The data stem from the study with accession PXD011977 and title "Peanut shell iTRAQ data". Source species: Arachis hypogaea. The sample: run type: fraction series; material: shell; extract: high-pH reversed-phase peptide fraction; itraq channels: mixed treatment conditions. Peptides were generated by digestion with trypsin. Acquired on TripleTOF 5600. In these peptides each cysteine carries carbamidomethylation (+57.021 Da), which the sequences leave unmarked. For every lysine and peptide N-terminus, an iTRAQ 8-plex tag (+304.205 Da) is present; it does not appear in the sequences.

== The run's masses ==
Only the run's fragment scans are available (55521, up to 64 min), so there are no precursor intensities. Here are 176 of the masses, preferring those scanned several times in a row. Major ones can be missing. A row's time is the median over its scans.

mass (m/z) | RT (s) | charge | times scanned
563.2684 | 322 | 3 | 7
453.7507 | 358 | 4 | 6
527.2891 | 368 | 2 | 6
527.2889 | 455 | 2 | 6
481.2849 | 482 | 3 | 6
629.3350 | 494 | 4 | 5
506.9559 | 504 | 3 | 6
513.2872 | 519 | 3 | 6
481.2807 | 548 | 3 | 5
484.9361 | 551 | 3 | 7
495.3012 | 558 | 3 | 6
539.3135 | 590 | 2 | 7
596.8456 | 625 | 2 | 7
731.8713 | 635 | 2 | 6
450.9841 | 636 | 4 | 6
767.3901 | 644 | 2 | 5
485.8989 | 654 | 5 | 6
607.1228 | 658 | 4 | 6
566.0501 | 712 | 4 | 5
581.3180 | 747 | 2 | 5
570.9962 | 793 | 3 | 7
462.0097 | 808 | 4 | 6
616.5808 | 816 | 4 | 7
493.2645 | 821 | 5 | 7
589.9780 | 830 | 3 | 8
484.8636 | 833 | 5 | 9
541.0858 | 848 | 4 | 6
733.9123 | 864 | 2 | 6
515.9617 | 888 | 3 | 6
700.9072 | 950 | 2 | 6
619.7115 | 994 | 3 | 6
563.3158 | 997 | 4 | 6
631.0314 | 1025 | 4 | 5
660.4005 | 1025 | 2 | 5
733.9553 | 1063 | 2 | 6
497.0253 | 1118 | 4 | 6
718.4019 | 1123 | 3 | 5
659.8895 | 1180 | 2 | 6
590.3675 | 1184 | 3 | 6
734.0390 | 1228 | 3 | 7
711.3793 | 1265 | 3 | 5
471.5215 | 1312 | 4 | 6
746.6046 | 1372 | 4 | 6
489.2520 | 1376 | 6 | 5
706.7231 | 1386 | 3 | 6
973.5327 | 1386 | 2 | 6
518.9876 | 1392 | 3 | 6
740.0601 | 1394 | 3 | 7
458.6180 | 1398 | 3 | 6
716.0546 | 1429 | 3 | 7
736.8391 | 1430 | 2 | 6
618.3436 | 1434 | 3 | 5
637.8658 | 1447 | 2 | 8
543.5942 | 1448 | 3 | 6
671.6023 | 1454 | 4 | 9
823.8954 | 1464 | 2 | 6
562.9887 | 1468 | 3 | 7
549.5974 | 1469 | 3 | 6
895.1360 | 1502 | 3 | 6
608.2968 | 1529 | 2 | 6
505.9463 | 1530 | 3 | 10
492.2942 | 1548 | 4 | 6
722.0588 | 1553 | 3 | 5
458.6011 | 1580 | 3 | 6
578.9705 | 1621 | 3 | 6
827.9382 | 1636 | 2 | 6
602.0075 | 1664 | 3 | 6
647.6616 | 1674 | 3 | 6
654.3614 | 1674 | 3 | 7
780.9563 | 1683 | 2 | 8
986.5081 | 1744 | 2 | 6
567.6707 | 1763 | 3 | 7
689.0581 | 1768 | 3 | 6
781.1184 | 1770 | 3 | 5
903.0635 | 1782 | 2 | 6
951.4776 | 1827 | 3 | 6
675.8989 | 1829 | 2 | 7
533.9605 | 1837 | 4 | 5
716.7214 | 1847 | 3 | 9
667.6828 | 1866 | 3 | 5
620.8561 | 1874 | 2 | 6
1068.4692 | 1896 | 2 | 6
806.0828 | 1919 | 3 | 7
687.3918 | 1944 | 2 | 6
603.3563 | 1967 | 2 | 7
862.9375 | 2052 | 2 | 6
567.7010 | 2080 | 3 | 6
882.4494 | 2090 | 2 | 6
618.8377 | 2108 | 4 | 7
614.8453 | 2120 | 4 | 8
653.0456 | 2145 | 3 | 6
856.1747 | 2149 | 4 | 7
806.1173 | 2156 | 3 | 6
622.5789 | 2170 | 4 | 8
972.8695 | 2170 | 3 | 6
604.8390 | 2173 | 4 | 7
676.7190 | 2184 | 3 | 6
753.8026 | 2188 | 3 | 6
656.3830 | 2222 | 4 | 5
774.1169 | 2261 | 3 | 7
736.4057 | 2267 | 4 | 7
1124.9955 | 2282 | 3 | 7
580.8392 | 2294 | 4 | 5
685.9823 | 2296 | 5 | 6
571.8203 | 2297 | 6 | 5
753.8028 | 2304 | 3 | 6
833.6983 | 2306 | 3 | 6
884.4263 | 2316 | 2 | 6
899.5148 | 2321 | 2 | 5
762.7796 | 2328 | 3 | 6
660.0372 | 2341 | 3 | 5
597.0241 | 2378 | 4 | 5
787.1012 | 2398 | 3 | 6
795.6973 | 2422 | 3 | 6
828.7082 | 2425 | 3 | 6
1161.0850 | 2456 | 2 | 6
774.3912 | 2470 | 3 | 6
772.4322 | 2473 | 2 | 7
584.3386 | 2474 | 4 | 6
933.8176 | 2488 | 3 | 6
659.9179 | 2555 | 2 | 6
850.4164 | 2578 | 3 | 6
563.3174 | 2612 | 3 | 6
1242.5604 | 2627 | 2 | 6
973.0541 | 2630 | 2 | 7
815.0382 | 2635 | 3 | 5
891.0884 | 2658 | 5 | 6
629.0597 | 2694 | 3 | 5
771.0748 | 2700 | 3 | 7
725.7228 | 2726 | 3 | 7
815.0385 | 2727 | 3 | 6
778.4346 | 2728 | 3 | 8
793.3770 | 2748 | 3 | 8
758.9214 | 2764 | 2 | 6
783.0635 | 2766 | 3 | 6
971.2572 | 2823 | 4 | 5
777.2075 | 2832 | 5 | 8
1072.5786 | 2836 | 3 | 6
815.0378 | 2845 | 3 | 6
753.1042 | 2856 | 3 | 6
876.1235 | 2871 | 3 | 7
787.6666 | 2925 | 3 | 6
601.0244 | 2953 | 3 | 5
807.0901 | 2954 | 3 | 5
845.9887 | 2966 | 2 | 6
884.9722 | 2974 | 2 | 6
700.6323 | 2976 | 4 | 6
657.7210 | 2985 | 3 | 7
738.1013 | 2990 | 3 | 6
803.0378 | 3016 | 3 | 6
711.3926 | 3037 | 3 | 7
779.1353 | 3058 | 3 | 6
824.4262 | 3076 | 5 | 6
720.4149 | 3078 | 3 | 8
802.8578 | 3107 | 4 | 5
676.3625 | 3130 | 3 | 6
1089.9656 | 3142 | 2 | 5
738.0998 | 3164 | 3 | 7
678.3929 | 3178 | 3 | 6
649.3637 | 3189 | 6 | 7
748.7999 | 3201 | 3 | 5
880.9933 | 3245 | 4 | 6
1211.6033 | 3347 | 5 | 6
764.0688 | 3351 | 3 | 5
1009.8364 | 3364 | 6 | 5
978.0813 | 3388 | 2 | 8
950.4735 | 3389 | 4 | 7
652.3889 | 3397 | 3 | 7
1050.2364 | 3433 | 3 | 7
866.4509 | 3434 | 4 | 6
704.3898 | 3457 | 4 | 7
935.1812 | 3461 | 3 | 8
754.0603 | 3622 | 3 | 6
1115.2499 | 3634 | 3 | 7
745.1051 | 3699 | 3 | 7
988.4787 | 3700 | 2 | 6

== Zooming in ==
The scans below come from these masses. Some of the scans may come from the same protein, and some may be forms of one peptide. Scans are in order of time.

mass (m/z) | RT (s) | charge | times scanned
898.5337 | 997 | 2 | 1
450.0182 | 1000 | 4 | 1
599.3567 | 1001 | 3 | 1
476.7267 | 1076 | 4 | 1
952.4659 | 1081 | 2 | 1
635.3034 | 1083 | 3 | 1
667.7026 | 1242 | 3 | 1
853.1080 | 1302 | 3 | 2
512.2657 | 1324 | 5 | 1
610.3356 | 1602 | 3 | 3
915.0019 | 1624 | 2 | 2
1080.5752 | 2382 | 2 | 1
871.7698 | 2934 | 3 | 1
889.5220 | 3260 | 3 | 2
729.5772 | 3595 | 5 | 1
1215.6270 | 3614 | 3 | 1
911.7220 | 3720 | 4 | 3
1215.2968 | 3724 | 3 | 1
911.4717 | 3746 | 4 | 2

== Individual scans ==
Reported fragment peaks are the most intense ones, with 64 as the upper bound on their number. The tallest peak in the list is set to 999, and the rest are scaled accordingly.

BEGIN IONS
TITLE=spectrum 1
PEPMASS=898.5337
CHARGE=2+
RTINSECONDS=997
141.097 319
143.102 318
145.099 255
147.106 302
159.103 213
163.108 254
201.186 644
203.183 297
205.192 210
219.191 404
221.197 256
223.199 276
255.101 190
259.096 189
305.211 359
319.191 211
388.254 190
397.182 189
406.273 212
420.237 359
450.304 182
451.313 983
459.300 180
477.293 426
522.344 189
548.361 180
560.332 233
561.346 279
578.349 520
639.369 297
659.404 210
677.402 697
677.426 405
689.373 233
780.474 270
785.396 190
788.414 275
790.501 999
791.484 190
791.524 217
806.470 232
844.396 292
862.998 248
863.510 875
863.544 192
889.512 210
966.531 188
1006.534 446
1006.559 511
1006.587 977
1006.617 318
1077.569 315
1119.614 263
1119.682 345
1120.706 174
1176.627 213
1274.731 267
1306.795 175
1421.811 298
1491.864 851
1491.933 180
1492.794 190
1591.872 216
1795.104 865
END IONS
Rank 1: TATVIPEESLK
ID confidence: 0.99
Peaks accounted for:
- 790.50: b5
- 451.31: y1
- 677.40: b4
- 578.35: b3
- 1006.56: y6
- 477.29: b2
- 305.21: whole tag
- 780.47: y4
- 560.33: y7^2
- 659.40: b4-H2O
- 889.51: precursor-H2O^2

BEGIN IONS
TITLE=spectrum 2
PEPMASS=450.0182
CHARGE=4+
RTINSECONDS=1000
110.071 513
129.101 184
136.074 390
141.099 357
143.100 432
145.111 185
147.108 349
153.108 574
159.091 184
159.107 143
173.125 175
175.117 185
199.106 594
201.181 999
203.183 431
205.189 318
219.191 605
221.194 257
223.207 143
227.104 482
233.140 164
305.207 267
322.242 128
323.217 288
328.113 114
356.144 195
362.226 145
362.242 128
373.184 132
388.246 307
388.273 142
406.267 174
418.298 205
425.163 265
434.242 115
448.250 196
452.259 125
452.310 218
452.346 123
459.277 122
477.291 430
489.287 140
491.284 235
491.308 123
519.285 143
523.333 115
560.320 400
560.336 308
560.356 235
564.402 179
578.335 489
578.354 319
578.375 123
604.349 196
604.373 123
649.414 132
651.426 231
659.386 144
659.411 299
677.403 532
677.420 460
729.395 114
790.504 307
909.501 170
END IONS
Rank 1: TATVIPEESLK with an M+1 precursor
ID confidence: 0.90
Peaks accounted for:
- 677.42: b4
- 477.29: b2
- 578.35: b3
- 560.34: y7^2
- 790.50: b5
- 659.41: b4-H2O
- 651.43: y3
- 564.40: y2
- 406.27: b1
- 909.50: y5

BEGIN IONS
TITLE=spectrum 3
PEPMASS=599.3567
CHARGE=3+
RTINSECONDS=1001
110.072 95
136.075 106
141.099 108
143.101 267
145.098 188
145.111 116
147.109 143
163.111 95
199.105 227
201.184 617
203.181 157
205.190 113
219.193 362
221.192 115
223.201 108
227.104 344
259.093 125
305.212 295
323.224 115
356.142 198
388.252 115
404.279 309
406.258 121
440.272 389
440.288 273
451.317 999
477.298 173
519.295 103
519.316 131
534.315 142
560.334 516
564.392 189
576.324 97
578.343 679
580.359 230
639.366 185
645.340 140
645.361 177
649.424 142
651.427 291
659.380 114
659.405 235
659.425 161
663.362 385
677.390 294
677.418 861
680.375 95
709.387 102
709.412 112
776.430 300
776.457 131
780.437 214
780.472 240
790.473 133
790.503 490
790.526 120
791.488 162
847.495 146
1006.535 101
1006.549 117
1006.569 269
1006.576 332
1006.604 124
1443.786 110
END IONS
The same neutral mass as scan 1, in a different charge state and at about the same time. The peaks in common include that scan's b2, b3, b4, b5, y1, y4, y6 and y7^2.
Rank 1: TATVIPEESLK
ID confidence: 0.99
Peaks accounted for:
- 451.32: y1
- 677.42: b4
- 578.34: b3
- 560.33: y7^2
- 790.50: b5
- 305.21: whole tag
- 651.43: y3
- 1006.57: y6
- 780.47: y4
- 659.41: b4-H2O
- 356.14: internal-PEE
- 564.39: y2
- 477.30: b2
- 406.26: b1

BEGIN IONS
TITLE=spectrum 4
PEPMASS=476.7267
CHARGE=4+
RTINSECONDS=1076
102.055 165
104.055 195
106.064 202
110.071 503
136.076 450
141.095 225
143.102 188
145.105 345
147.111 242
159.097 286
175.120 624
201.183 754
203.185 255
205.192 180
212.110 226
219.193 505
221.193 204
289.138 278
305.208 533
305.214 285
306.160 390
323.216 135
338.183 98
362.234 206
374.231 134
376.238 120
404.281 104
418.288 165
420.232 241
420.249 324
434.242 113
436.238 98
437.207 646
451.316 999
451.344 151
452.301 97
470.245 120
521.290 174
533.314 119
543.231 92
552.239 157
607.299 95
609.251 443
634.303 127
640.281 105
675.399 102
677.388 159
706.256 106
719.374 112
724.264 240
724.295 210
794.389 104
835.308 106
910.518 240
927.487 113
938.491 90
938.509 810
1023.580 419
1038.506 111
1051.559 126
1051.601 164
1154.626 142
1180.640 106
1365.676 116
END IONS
Rank 1: TDRFNLEDGDMMR
ID confidence: 0.99
Peaks accounted for:
- 437.21: y3
- 175.12: y1
- 609.25: y5
- 306.16: y2
- 305.21: whole tag
- 289.14: y2-NH3
- 724.26: y6
- 104.06: immonium M
- 521.29: b2
- 102.06: immonium E
- 1051.60: b6
- 677.39: b3
- 552.24: y4
- 1180.64: b7
- 706.26: y6-H2O
- 835.31: y7-H2O
- 938.49: b5

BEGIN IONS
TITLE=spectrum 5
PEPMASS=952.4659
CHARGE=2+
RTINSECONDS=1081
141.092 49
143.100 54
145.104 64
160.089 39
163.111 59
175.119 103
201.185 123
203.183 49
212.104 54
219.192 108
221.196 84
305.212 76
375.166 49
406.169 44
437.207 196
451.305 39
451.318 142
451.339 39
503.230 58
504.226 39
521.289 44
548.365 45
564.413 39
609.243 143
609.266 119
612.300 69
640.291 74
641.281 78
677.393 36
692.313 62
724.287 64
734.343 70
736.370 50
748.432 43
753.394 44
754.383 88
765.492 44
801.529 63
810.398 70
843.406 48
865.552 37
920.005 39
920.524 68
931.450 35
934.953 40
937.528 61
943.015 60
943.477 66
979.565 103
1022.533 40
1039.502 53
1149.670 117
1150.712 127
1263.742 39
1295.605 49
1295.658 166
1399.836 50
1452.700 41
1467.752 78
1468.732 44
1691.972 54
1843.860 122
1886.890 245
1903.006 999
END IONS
Same neutral mass as scan 4, in a different charge state and at about the same time. The peaks in common include that scan's b2, b3, y1, y3 and y5.
Rank 1: TDRFNLEDGDMMR
ID confidence: 0.90
Peaks accounted for:
- 437.21: y3
- 1295.66: b8
- 609.24: y5
- 175.12: y1
- 305.21: whole tag
- 734.34: b10^2
- 724.29: y6
- 692.31: y11^2
- 521.29: b2
- 677.39: b3

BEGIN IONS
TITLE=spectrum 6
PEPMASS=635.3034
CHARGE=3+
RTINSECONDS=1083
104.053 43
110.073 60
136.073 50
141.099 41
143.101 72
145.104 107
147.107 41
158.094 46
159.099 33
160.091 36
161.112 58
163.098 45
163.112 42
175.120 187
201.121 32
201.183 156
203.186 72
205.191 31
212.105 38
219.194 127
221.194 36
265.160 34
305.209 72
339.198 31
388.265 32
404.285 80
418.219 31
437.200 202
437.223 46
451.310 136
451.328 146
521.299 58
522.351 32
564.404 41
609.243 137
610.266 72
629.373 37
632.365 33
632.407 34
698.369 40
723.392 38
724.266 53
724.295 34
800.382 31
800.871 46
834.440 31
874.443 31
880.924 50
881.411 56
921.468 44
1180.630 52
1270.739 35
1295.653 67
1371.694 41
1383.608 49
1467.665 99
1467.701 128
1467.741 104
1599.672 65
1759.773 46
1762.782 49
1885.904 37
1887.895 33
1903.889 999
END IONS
The same neutral mass as scan 4, in a different charge state and at about the same time. Recurring here: scan 4's b7, y1, y3, y5 and y6.
Rank 1: TDRFNLEDGDMMR
ID confidence: 0.99
Peaks accounted for:
- 1903.89: precursor
- 437.20: y3
- 175.12: y1
- 609.24: y5
- 1467.70: b10
- 1295.65: b8
- 724.27: y6
- 1180.63: b7
- 1383.61: y11
- 158.09: y1-NH3
- 921.47: b5-NH3
- 104.05: immonium M
- 339.20: b3^2
- 418.22: internal-RFN

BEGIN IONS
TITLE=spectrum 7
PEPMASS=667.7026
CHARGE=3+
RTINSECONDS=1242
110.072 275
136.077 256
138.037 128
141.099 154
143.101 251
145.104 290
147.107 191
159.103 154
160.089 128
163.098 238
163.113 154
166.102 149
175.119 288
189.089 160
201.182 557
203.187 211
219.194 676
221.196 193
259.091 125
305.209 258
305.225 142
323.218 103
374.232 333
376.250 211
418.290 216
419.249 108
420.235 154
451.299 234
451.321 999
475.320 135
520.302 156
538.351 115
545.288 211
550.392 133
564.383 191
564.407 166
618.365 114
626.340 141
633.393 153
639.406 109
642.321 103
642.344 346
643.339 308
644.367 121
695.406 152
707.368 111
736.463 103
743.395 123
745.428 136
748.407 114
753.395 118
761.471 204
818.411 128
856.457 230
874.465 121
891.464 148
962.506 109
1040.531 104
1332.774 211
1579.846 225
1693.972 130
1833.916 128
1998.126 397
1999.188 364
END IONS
Rank 1: QSLEEAVDSSSLK
ID confidence: 0.90
Peaks accounted for:
- 451.32: y1
- 564.41: y2
- 520.30: b2
- 633.39: b3
- 891.46: b5
- 962.51: b6

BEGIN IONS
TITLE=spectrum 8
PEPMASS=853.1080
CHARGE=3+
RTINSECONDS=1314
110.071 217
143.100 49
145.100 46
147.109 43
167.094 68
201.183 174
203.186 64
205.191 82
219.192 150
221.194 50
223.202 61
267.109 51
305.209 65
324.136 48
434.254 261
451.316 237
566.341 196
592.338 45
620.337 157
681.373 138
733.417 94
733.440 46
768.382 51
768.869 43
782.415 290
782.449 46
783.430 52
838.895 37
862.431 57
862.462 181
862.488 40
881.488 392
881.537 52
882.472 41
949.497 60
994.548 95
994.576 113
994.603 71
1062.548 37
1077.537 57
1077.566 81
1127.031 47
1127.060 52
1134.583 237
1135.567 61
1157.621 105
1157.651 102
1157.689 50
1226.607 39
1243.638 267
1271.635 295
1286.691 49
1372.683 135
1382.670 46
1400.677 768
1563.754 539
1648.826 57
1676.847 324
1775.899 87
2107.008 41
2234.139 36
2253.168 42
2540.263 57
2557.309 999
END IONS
Rank 1: EWLESQGHEYIVTDDK
ID confidence: 0.99
Peaks accounted for:
- 2557.31: precursor
- 1400.68: b9
- 1563.75: b10
- 881.49: y5
- 1676.85: b11
- 1271.64: b8
- 782.42: y4
- 1243.64: a8
- 434.25: b1
- 1134.58: b7
- 451.32: y1
- 110.07: immonium H
- 566.34: y2
- 862.46: b4
- 620.34: b2
- 681.37: y3
- 1372.68: a9
- 994.58: y6
- 1157.62: y7
- 733.42: b3
- 1775.90: b12
- 1077.57: b6
- 949.50: b5
- 1648.83: a11
- 267.11: internal-HE
- 1286.69: y8
- 1382.67: b9-H2O
- 592.34: a2
- 2107.01: b15
- 1062.55: y15^2

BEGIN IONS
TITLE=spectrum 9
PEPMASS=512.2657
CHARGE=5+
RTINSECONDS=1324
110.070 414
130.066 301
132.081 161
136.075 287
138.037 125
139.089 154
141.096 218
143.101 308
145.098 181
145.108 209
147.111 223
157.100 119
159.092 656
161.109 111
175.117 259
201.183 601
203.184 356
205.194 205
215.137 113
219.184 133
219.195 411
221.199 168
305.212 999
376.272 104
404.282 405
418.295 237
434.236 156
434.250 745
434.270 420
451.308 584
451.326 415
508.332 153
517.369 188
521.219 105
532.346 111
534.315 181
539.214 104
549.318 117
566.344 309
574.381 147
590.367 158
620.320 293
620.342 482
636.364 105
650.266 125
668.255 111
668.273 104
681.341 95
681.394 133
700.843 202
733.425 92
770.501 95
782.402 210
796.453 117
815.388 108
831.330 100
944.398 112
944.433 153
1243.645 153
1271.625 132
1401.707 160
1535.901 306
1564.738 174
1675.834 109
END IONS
The same neutral mass as scan 8, in a different charge state and at about the same time. The peaks in common include that scan's b1, b2, b3, b8, y1 and y2.
Rank 1: EWLESQGHEYIVTDDK
ID confidence: 0.90
Peaks accounted for:
- 305.21: whole tag
- 434.25: b1
- 159.09: immonium W
- 620.34: b2
- 451.33: y1
- 110.07: immonium H
- 566.34: y2
- 136.08: immonium Y
- 700.84: b9^2
- 1243.65: a8
- 1271.63: b8
- 549.32: y2-NH3
- 733.43: b3

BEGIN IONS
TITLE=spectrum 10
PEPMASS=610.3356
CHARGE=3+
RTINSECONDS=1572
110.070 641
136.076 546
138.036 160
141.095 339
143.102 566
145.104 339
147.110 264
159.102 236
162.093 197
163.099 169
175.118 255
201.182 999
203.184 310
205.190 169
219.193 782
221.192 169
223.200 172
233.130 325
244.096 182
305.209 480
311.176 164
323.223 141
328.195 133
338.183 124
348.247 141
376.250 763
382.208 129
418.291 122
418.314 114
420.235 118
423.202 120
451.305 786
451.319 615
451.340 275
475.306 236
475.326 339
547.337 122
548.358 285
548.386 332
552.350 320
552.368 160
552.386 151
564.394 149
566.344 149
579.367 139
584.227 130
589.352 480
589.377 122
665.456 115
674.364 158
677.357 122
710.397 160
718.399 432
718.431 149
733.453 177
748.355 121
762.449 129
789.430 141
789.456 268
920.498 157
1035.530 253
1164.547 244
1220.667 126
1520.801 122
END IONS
Rank 1: AVNEAMDELTK
ID confidence: 0.99
Peaks accounted for:
- 376.25: b1
- 451.32: y1
- 589.35: b3
- 718.40: b4
- 475.33: b2
- 1164.55: b8
- 552.37: y2
- 920.50: b6
- 789.43: b5
- 665.46: y3

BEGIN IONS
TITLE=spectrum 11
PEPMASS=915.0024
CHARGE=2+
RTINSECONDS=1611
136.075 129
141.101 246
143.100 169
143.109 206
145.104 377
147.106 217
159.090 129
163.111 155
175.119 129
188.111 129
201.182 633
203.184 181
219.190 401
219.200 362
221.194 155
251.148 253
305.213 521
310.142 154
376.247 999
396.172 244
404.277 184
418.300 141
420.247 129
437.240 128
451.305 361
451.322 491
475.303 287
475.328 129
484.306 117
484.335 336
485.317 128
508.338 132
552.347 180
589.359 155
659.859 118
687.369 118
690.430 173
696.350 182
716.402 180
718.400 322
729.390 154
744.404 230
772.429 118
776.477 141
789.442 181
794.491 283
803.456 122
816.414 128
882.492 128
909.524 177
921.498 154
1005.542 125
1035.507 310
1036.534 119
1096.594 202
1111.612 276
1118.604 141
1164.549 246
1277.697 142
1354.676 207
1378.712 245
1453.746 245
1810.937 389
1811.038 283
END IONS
Same neutral mass as scan 10, in a different charge state. The peaks in common include scan 10's b1, b3, b4, b5, b8 and y1.
Rank 1: AVNEAMDELTK
ID confidence: 0.99
Peaks accounted for:
- 376.25: b1
- 305.21: whole tag
- 451.32: y1
- 718.40: b4
- 1035.51: b7
- 794.49: y4
- 1111.61: y7
- 1164.55: b8
- 1453.75: y10
- 1354.68: y9
- 789.44: b5
- 909.52: y5
- 589.36: b3
- 776.48: y4-H2O

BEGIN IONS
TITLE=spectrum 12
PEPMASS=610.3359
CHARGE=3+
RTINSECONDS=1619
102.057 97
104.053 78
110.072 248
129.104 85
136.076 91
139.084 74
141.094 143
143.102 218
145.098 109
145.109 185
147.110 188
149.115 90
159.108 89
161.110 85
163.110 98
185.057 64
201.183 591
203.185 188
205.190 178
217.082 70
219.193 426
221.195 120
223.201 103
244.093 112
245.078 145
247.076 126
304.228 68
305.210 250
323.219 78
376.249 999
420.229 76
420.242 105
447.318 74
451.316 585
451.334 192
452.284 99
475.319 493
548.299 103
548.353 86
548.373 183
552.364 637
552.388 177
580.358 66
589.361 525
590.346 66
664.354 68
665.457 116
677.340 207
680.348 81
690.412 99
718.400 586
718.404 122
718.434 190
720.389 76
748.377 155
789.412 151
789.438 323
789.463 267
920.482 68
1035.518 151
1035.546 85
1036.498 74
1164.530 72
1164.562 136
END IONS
Same precursor as scan 10. The peaks in common include that scan's b3, b4, b5, b6, b8, y1, y2 and y3.
Rank 1: AVNEAMDELTK
ID confidence: 0.99
Peaks accounted for:
- 376.25: b1
- 552.36: y2
- 451.32: y1
- 589.36: b3
- 475.32: b2
- 789.44: b5
- 1035.52: b7
- 1164.56: b8
- 718.40: b4
- 665.46: y3
- 690.41: a4
- 104.05: immonium M
- 447.32: a2
- 920.48: b6

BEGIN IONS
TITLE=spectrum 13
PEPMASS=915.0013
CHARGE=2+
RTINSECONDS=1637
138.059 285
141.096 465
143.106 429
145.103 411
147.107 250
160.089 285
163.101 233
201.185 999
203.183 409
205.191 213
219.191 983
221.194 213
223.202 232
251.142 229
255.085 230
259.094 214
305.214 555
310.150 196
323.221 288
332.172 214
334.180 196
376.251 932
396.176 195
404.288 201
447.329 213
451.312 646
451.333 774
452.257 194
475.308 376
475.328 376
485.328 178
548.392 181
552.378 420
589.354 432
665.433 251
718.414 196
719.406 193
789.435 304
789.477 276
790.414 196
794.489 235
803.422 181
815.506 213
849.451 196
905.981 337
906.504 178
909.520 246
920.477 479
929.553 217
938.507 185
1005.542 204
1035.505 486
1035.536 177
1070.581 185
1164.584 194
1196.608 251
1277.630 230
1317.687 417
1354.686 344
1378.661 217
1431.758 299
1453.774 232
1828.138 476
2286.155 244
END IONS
The same neutral mass as scan 12, at another charge and at about the same time. Shared peaks include that scan's b1, b2, b3, b4, b5, b6, b7 and y1.
Rank 1: AVNEAMDELTK
ID confidence: 0.99
Peaks accounted for:
- 376.25: b1
- 451.31: y1
- 305.21: whole tag
- 1035.51: b7
- 920.48: b6
- 589.35: b3
- 475.33: b2
- 1354.69: y9
- 905.98: precursor-H2O^2
- 789.44: b5
- 909.52: y5
- 794.49: y4
- 1453.77: y10
- 1277.63: b9
- 1378.66: b10
- 447.33: a2
- 718.41: b4
- 906.50: precursor-NH3^2

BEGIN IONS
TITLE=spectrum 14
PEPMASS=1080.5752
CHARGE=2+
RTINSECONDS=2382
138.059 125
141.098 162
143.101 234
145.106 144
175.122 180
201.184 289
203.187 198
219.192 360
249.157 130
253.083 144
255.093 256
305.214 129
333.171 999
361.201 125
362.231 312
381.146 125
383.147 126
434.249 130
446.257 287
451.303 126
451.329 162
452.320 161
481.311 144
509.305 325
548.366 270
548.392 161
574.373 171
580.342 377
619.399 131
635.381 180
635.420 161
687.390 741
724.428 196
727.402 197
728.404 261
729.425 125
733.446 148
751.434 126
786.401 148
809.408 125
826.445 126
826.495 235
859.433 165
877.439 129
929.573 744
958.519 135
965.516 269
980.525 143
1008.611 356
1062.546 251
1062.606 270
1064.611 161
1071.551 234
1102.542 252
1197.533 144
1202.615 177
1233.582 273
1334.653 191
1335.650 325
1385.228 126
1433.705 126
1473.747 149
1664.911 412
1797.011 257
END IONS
Rank 1: GFAFVTMGSVGDAQEAIR
ID confidence: 0.90
Peaks accounted for:
- 687.39: y6
- 580.34: b3
- 509.31: b2
- 362.23: b1
- 1233.58: y12
- 1102.54: y11
- 1071.55: precursor-H2O^2
- 727.40: b4
- 1334.65: y13
- 1202.62: b9
- 859.43: y8
- 1473.75: b12
- 481.31: a2
- 305.21: whole tag
- 1433.71: y14

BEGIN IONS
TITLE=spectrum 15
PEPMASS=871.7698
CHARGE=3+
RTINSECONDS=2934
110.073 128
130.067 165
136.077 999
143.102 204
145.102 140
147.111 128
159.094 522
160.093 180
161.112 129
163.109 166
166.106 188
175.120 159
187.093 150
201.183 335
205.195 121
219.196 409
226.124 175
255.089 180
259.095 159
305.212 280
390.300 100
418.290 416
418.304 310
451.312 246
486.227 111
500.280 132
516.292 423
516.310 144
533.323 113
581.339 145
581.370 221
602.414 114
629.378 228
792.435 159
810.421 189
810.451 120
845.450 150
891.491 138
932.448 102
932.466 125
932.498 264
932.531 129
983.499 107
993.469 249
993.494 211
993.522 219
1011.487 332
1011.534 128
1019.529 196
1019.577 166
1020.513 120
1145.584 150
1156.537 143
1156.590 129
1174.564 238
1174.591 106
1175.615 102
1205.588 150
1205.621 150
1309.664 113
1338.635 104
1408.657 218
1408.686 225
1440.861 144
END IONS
Rank 1: LYGGN[Deamidated]GGSYYAWSSSELPMLR
ID confidence: 0.85
Peaks accounted for:
- 136.08: immonium Y
- 159.09: immonium W
- 516.29: y4
- 418.29: b1
- 1011.49: b8
- 305.21: whole tag
- 932.50: y8
- 1174.56: b9
- 629.38: y5
- 581.37: b2
- 1408.66: b11
- 993.49: b8-H2O
- 1019.53: y9
- 810.42: b5
- 792.44: b5-H2O
- 175.12: y1
- 1205.59: y10
- 845.45: y7
- 1156.54: b9-H2O
- 983.50: a8
- 390.30: a1

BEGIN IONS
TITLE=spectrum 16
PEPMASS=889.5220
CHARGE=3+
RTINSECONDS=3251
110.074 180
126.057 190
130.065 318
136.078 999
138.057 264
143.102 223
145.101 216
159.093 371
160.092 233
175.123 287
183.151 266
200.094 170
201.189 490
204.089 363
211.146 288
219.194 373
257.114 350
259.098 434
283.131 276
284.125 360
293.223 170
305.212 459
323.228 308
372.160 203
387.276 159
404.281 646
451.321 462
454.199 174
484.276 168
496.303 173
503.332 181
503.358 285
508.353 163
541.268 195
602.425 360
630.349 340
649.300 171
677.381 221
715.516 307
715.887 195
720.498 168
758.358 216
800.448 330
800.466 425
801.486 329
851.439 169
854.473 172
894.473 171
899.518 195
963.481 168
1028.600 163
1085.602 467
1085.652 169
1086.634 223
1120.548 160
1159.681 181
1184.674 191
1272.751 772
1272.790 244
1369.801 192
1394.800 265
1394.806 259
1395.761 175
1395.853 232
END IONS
Rank 1: VVVLN[Deamidated]TNNLPLVGEVGLGADLVR
ID confidence: 0.45
Competing matches: VVVLNTN[Deamidated]NLPLVGEVGLGADLVR (prob. 0.40); VVVLNTNN[Deamidated]LPLVGEVGLGADLVR (prob. 0.15)
Localization is not certain.
Peaks accounted for (top candidate):
- 1272.75: b9
- 404.28: b1
- 1085.60: y11
- 305.21: whole tag
- 800.47: y8
- 602.43: b3
- 630.35: y6
- 715.52: b4
- 175.12: y1
- 503.36: b2
- 1394.80: y14
- 899.52: y9
- 1369.80: b10
- 1184.67: y12
- 1159.68: b8
- 1028.60: b7-NH3
- 387.28: y3

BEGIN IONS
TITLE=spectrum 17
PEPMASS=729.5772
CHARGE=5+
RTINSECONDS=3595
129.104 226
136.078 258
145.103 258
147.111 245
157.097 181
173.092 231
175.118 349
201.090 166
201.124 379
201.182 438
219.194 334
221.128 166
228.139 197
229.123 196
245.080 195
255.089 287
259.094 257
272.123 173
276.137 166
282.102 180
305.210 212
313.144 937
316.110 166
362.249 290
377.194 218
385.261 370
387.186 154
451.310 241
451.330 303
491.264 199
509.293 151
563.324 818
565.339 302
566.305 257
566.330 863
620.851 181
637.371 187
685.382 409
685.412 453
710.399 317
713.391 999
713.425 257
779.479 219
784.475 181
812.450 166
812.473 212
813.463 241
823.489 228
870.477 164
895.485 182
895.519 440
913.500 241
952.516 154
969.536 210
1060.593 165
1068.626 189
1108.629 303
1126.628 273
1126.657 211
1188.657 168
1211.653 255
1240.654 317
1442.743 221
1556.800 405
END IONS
Rank 1: GFGFVTFQTAEDVEAALNAMN[Deamidated]GVEIEGRPLR
ID confidence: 0.80
Competing matches: GFGFVTFQTAEDVEAALNAMNGVEIEGRPLR with an M+1 precursor (prob. 0.10)
Deamidation and a 13C precursor both add about 1 Da.
Peaks accounted for (top candidate):
- 713.39: b4
- 566.33: b3
- 563.32: y10^2
- 1556.80: y14
- 385.26: y3
- 175.12: y1
- 710.40: y6-NH3
- 1240.65: y11
- 1108.63: y10-NH3
- 913.50: b6
- 823.49: y7-NH3
- 1442.74: y13
- 305.21: whole tag
- 969.54: y8
- 1068.63: y9
- 895.49: b6-H2O
- 272.12: internal-EAA
- 1188.66: b8
- 812.45: b5
- 1060.59: b7
- 952.52: y8-NH3
- 509.29: b2

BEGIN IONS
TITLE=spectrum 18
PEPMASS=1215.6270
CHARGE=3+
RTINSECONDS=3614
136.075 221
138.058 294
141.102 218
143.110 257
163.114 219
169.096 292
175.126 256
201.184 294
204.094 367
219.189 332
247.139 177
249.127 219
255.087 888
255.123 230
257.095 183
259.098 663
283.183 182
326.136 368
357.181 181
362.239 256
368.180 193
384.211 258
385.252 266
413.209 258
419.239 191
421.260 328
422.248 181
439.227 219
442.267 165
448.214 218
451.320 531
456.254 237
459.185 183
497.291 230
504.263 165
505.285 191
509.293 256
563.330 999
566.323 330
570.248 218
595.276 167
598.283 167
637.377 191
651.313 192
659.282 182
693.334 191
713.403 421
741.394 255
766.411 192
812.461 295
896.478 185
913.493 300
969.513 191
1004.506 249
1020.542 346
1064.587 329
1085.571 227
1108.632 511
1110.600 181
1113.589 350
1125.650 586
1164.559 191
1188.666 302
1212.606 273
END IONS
Rank 1: GFGFVTFQTAEDVEAALNAMN[Deamidated]GVEIEGRPLR with an M+1 precursor
ID confidence: 0.70
Peaks accounted for:
- 563.33: y10^2
- 1125.65: y10
- 1108.63: y10-NH3
- 713.40: b4
- 1020.54: y19^2
- 566.32: b3
- 913.49: b6
- 812.46: b5
- 385.25: y3
- 362.24: b1
- 509.29: b2

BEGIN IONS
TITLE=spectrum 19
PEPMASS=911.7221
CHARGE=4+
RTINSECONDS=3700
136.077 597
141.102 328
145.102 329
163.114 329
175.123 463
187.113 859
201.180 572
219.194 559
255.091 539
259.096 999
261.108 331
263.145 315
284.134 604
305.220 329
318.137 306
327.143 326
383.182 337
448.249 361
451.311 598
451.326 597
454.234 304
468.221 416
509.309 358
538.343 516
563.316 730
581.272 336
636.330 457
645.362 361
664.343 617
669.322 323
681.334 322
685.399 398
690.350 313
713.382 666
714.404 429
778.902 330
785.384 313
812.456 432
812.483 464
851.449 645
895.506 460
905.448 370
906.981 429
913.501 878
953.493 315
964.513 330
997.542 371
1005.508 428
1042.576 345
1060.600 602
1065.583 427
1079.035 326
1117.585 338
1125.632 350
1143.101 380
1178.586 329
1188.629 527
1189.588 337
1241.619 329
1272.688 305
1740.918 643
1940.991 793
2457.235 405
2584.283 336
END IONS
Rank 1: GFGFVTFQTAEDVEAALNAMN[Deamidated]GVEIEGRPLR
ID confidence: 0.80
Competing matches: GFGFVTFQTAEDVEAALNAMNGVEIEGRPLR with an M+1 precursor (prob. 0.05)
Deamidation and a 13C precursor both add about 1 Da.
Peaks accounted for (top candidate):
- 913.50: b6
- 1940.99: y18
- 563.32: y10^2
- 713.38: b4
- 1740.92: y16
- 1188.63: b8
- 895.51: b6-H2O
- 812.46: b5
- 685.40: a4
- 509.31: b2
- 1125.63: y10
- 1042.58: b7-H2O
- 2584.28: y24
- 778.90: y14^2

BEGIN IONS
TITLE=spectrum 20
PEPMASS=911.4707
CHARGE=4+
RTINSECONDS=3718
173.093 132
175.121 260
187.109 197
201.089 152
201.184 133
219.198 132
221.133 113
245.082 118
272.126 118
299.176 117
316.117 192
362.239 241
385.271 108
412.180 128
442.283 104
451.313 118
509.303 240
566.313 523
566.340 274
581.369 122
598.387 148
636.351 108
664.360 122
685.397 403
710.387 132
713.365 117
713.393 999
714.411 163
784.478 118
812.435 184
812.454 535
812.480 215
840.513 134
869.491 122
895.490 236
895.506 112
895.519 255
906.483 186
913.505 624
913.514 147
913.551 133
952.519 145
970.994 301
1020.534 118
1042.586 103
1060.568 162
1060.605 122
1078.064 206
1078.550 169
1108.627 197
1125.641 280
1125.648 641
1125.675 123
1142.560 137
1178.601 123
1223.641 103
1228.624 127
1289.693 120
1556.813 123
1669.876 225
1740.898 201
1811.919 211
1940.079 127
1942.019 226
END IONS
Rank 1: GFGFVTFQTAEDVEAALNAMNGVEIEGRPLR
ID confidence: 0.90
Peaks accounted for:
- 713.39: b4
- 913.51: b6
- 812.45: b5
- 566.31: b3
- 685.40: a4
- 1125.64: y10
- 175.12: y1
- 362.24: b1
- 509.30: b2
- 895.49: b6-H2O
- 1108.63: y10-NH3
- 316.12: internal-AED
- 1060.57: b7
- 598.39: y5
- 952.52: y8-NH3
- 840.51: y7
- 710.39: y6-NH3
- 1289.69: b9
- 272.13: internal-EAA
- 1042.59: b7-H2O

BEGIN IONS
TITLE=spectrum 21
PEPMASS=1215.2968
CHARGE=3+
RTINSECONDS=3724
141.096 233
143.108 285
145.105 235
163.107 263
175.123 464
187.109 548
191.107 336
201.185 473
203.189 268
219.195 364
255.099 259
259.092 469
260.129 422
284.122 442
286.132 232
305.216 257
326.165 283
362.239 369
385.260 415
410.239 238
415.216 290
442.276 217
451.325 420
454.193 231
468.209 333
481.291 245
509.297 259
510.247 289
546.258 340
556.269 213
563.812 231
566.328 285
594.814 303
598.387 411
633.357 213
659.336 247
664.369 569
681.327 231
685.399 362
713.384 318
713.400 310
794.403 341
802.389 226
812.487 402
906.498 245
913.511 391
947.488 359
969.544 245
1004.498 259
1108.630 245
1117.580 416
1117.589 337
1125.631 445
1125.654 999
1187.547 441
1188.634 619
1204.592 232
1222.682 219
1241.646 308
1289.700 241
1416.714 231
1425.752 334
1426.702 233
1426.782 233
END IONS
Against scan 20, this peptide measures about 1.01 Da heavier. The peaks in common include that scan's b1, b2, b4, b6, b9, y1, y5 and y10.
Rank 1: GFGFVTFQTAEDVEAALNAMN[Deamidated]GVEIEGRPLR
ID confidence: 0.65
Competing matches: GFGFVTFQTAEDVEAALNAMNGVEIEGRPLR with an M+1 precursor (prob. 0.15)
Deamidation and a 13C precursor both add about 1 Da.
Peaks accounted for (top candidate):
- 1188.63: b8
- 175.12: y1
- 1125.63: y10
- 385.26: y3
- 598.39: y5
- 913.51: b6
- 362.24: b1
- 685.40: a4
- 1425.75: y13-NH3
- 713.40: b4
- 566.33: b3
- 509.30: b2
- 305.22: whole tag
- 906.50: y17^2
- 969.54: y8
- 1108.63: y10-NH3
- 1289.70: b9
- 1416.71: y26^2
- 1222.68: y11-H2O

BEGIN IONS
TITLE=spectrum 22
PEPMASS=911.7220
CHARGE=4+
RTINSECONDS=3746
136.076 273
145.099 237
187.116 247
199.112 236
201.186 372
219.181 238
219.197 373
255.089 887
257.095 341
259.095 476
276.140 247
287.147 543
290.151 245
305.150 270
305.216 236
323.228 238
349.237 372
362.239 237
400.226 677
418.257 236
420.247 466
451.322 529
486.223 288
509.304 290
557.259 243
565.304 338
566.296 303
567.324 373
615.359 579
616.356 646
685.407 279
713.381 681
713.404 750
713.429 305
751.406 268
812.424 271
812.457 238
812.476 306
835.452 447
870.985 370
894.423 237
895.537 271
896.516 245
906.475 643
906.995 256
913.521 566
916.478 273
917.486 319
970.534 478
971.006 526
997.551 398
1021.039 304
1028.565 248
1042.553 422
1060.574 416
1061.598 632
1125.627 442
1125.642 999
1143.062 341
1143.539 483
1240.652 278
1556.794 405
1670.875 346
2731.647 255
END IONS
Against scan 20, the neutral mass is about 1.01 Da heavier. Recurring here: scan 20's b1, b2, b4, b5, b6, b7 and y10.
Rank 1: GFGFVTFQTAEDVEAALNAMN[Deamidated]GVEIEGRPLR
ID confidence: 0.80
Peaks accounted for:
- 1125.64: y10
- 713.38: b4
- 906.48: y17^2
- 913.52: b6
- 971.01: y18^2
- 835.45: y15^2
- 1042.55: b7-H2O
- 1060.57: b7
- 1556.79: y14
- 509.30: b2
- 1240.65: y11
- 812.46: b5
- 362.24: b1
- 305.22: whole tag

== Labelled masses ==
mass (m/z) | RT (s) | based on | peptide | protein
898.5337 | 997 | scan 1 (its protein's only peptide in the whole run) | TATVIPEESLK | a variant or close relative of Uncharacterized protein (A0A445BLD8) (rests on one peptide)
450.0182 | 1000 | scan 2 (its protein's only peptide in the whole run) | TATVIPEESLK with an M+1 precursor | a variant or close relative of Uncharacterized protein (A0A445BLD8) (rests on one peptide)
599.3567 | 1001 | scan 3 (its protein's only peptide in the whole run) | TATVIPEESLK | a variant or close relative of Uncharacterized protein (A0A445BLD8) (rests on one peptide)
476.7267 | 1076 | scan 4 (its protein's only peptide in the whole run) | TDRFNLEDGDMMR | Cupin type-1 domain-containing protein (A0A445CKJ3) (rests on one peptide)
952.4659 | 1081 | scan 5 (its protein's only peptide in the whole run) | TDRFNLEDGDMMR | Cupin type-1 domain-containing protein (A0A445CKJ3) (rests on one peptide)
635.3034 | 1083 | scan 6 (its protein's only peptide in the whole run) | TDRFNLEDGDMMR | Cupin type-1 domain-containing protein (A0A445CKJ3) (rests on one peptide)
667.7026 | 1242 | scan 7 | QSLEEAVDSSSLK | accA1
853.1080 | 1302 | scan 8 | EWLESQGHEYIVTDDK | Formate dehydrogenase, mitochondrial (A0A444Z225)
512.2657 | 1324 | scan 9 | EWLESQGHEYIVTDDK | Formate dehydrogenase, mitochondrial (A0A444Z225)
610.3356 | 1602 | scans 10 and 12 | AVNEAMDELTK | accA1
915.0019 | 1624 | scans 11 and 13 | AVNEAMDELTK | accA1
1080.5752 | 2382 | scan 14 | GFAFVTMGSVGDAQEAIR | RRM domain-containing protein (A0A444X8Y8)
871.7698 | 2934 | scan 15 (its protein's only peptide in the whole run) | LYGGN[Deamidated]GGSYYAWSSSELPMLR | Cupin type-1 domain-containing protein (A0A444Y8A4) (rests on one peptide)
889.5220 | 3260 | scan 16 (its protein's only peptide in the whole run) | VVVLN[Deamidated]TNNLPLVGEVGLGADLVR (site uncertain) | Cupin type-1 domain-containing protein (A0A444Y8A4) (rests on one peptide)
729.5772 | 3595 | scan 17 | GFGFVTFQTAEDVEAALNAMN[Deamidated]GVEIEGRPLR (uncertain) | RRM domain-containing protein (A0A444X8Y8)
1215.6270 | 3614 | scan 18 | GFGFVTFQTAEDVEAALNAMN[Deamidated]GVEIEGRPLR with an M+1 precursor (uncertain) | RRM domain-containing protein (A0A444X8Y8), if the peptide is right
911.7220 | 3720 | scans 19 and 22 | GFGFVTFQTAEDVEAALNAMN[Deamidated]GVEIEGRPLR (uncertain) | RRM domain-containing protein (A0A444X8Y8), if the peptide is right
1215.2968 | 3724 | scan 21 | GFGFVTFQTAEDVEAALNAMN[Deamidated]GVEIEGRPLR (uncertain) | RRM domain-containing protein (A0A444X8Y8), if the peptide is right
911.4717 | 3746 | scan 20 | GFGFVTFQTAEDVEAALNAMNGVEIEGRPLR | RRM domain-containing protein (A0A444X8Y8)

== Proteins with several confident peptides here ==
- Scans 7, 10, 11, 12 and 13: 2 peptides of acetyl-CoA carboxytransferase (accA1, E6Y6R8). These scans cover residues 373-383 and 704-716 of its 753 residues.
- Scans 14, 17, 19 and 20: 2 peptides of RRM domain-containing protein (Ahy_B10g105838, A0A444X8Y8). These scans cover residues 148-165 and 251-281 of its 309 residues. Scans 18, 21 and 22 may belong here too.
- Scans 15 and 16: 2 peptides of Cupin type-1 domain-containing protein (Ahy_B08g094160, A0A444Y8A4). These scans cover residues 13-33 and 207-229 of its 356 residues.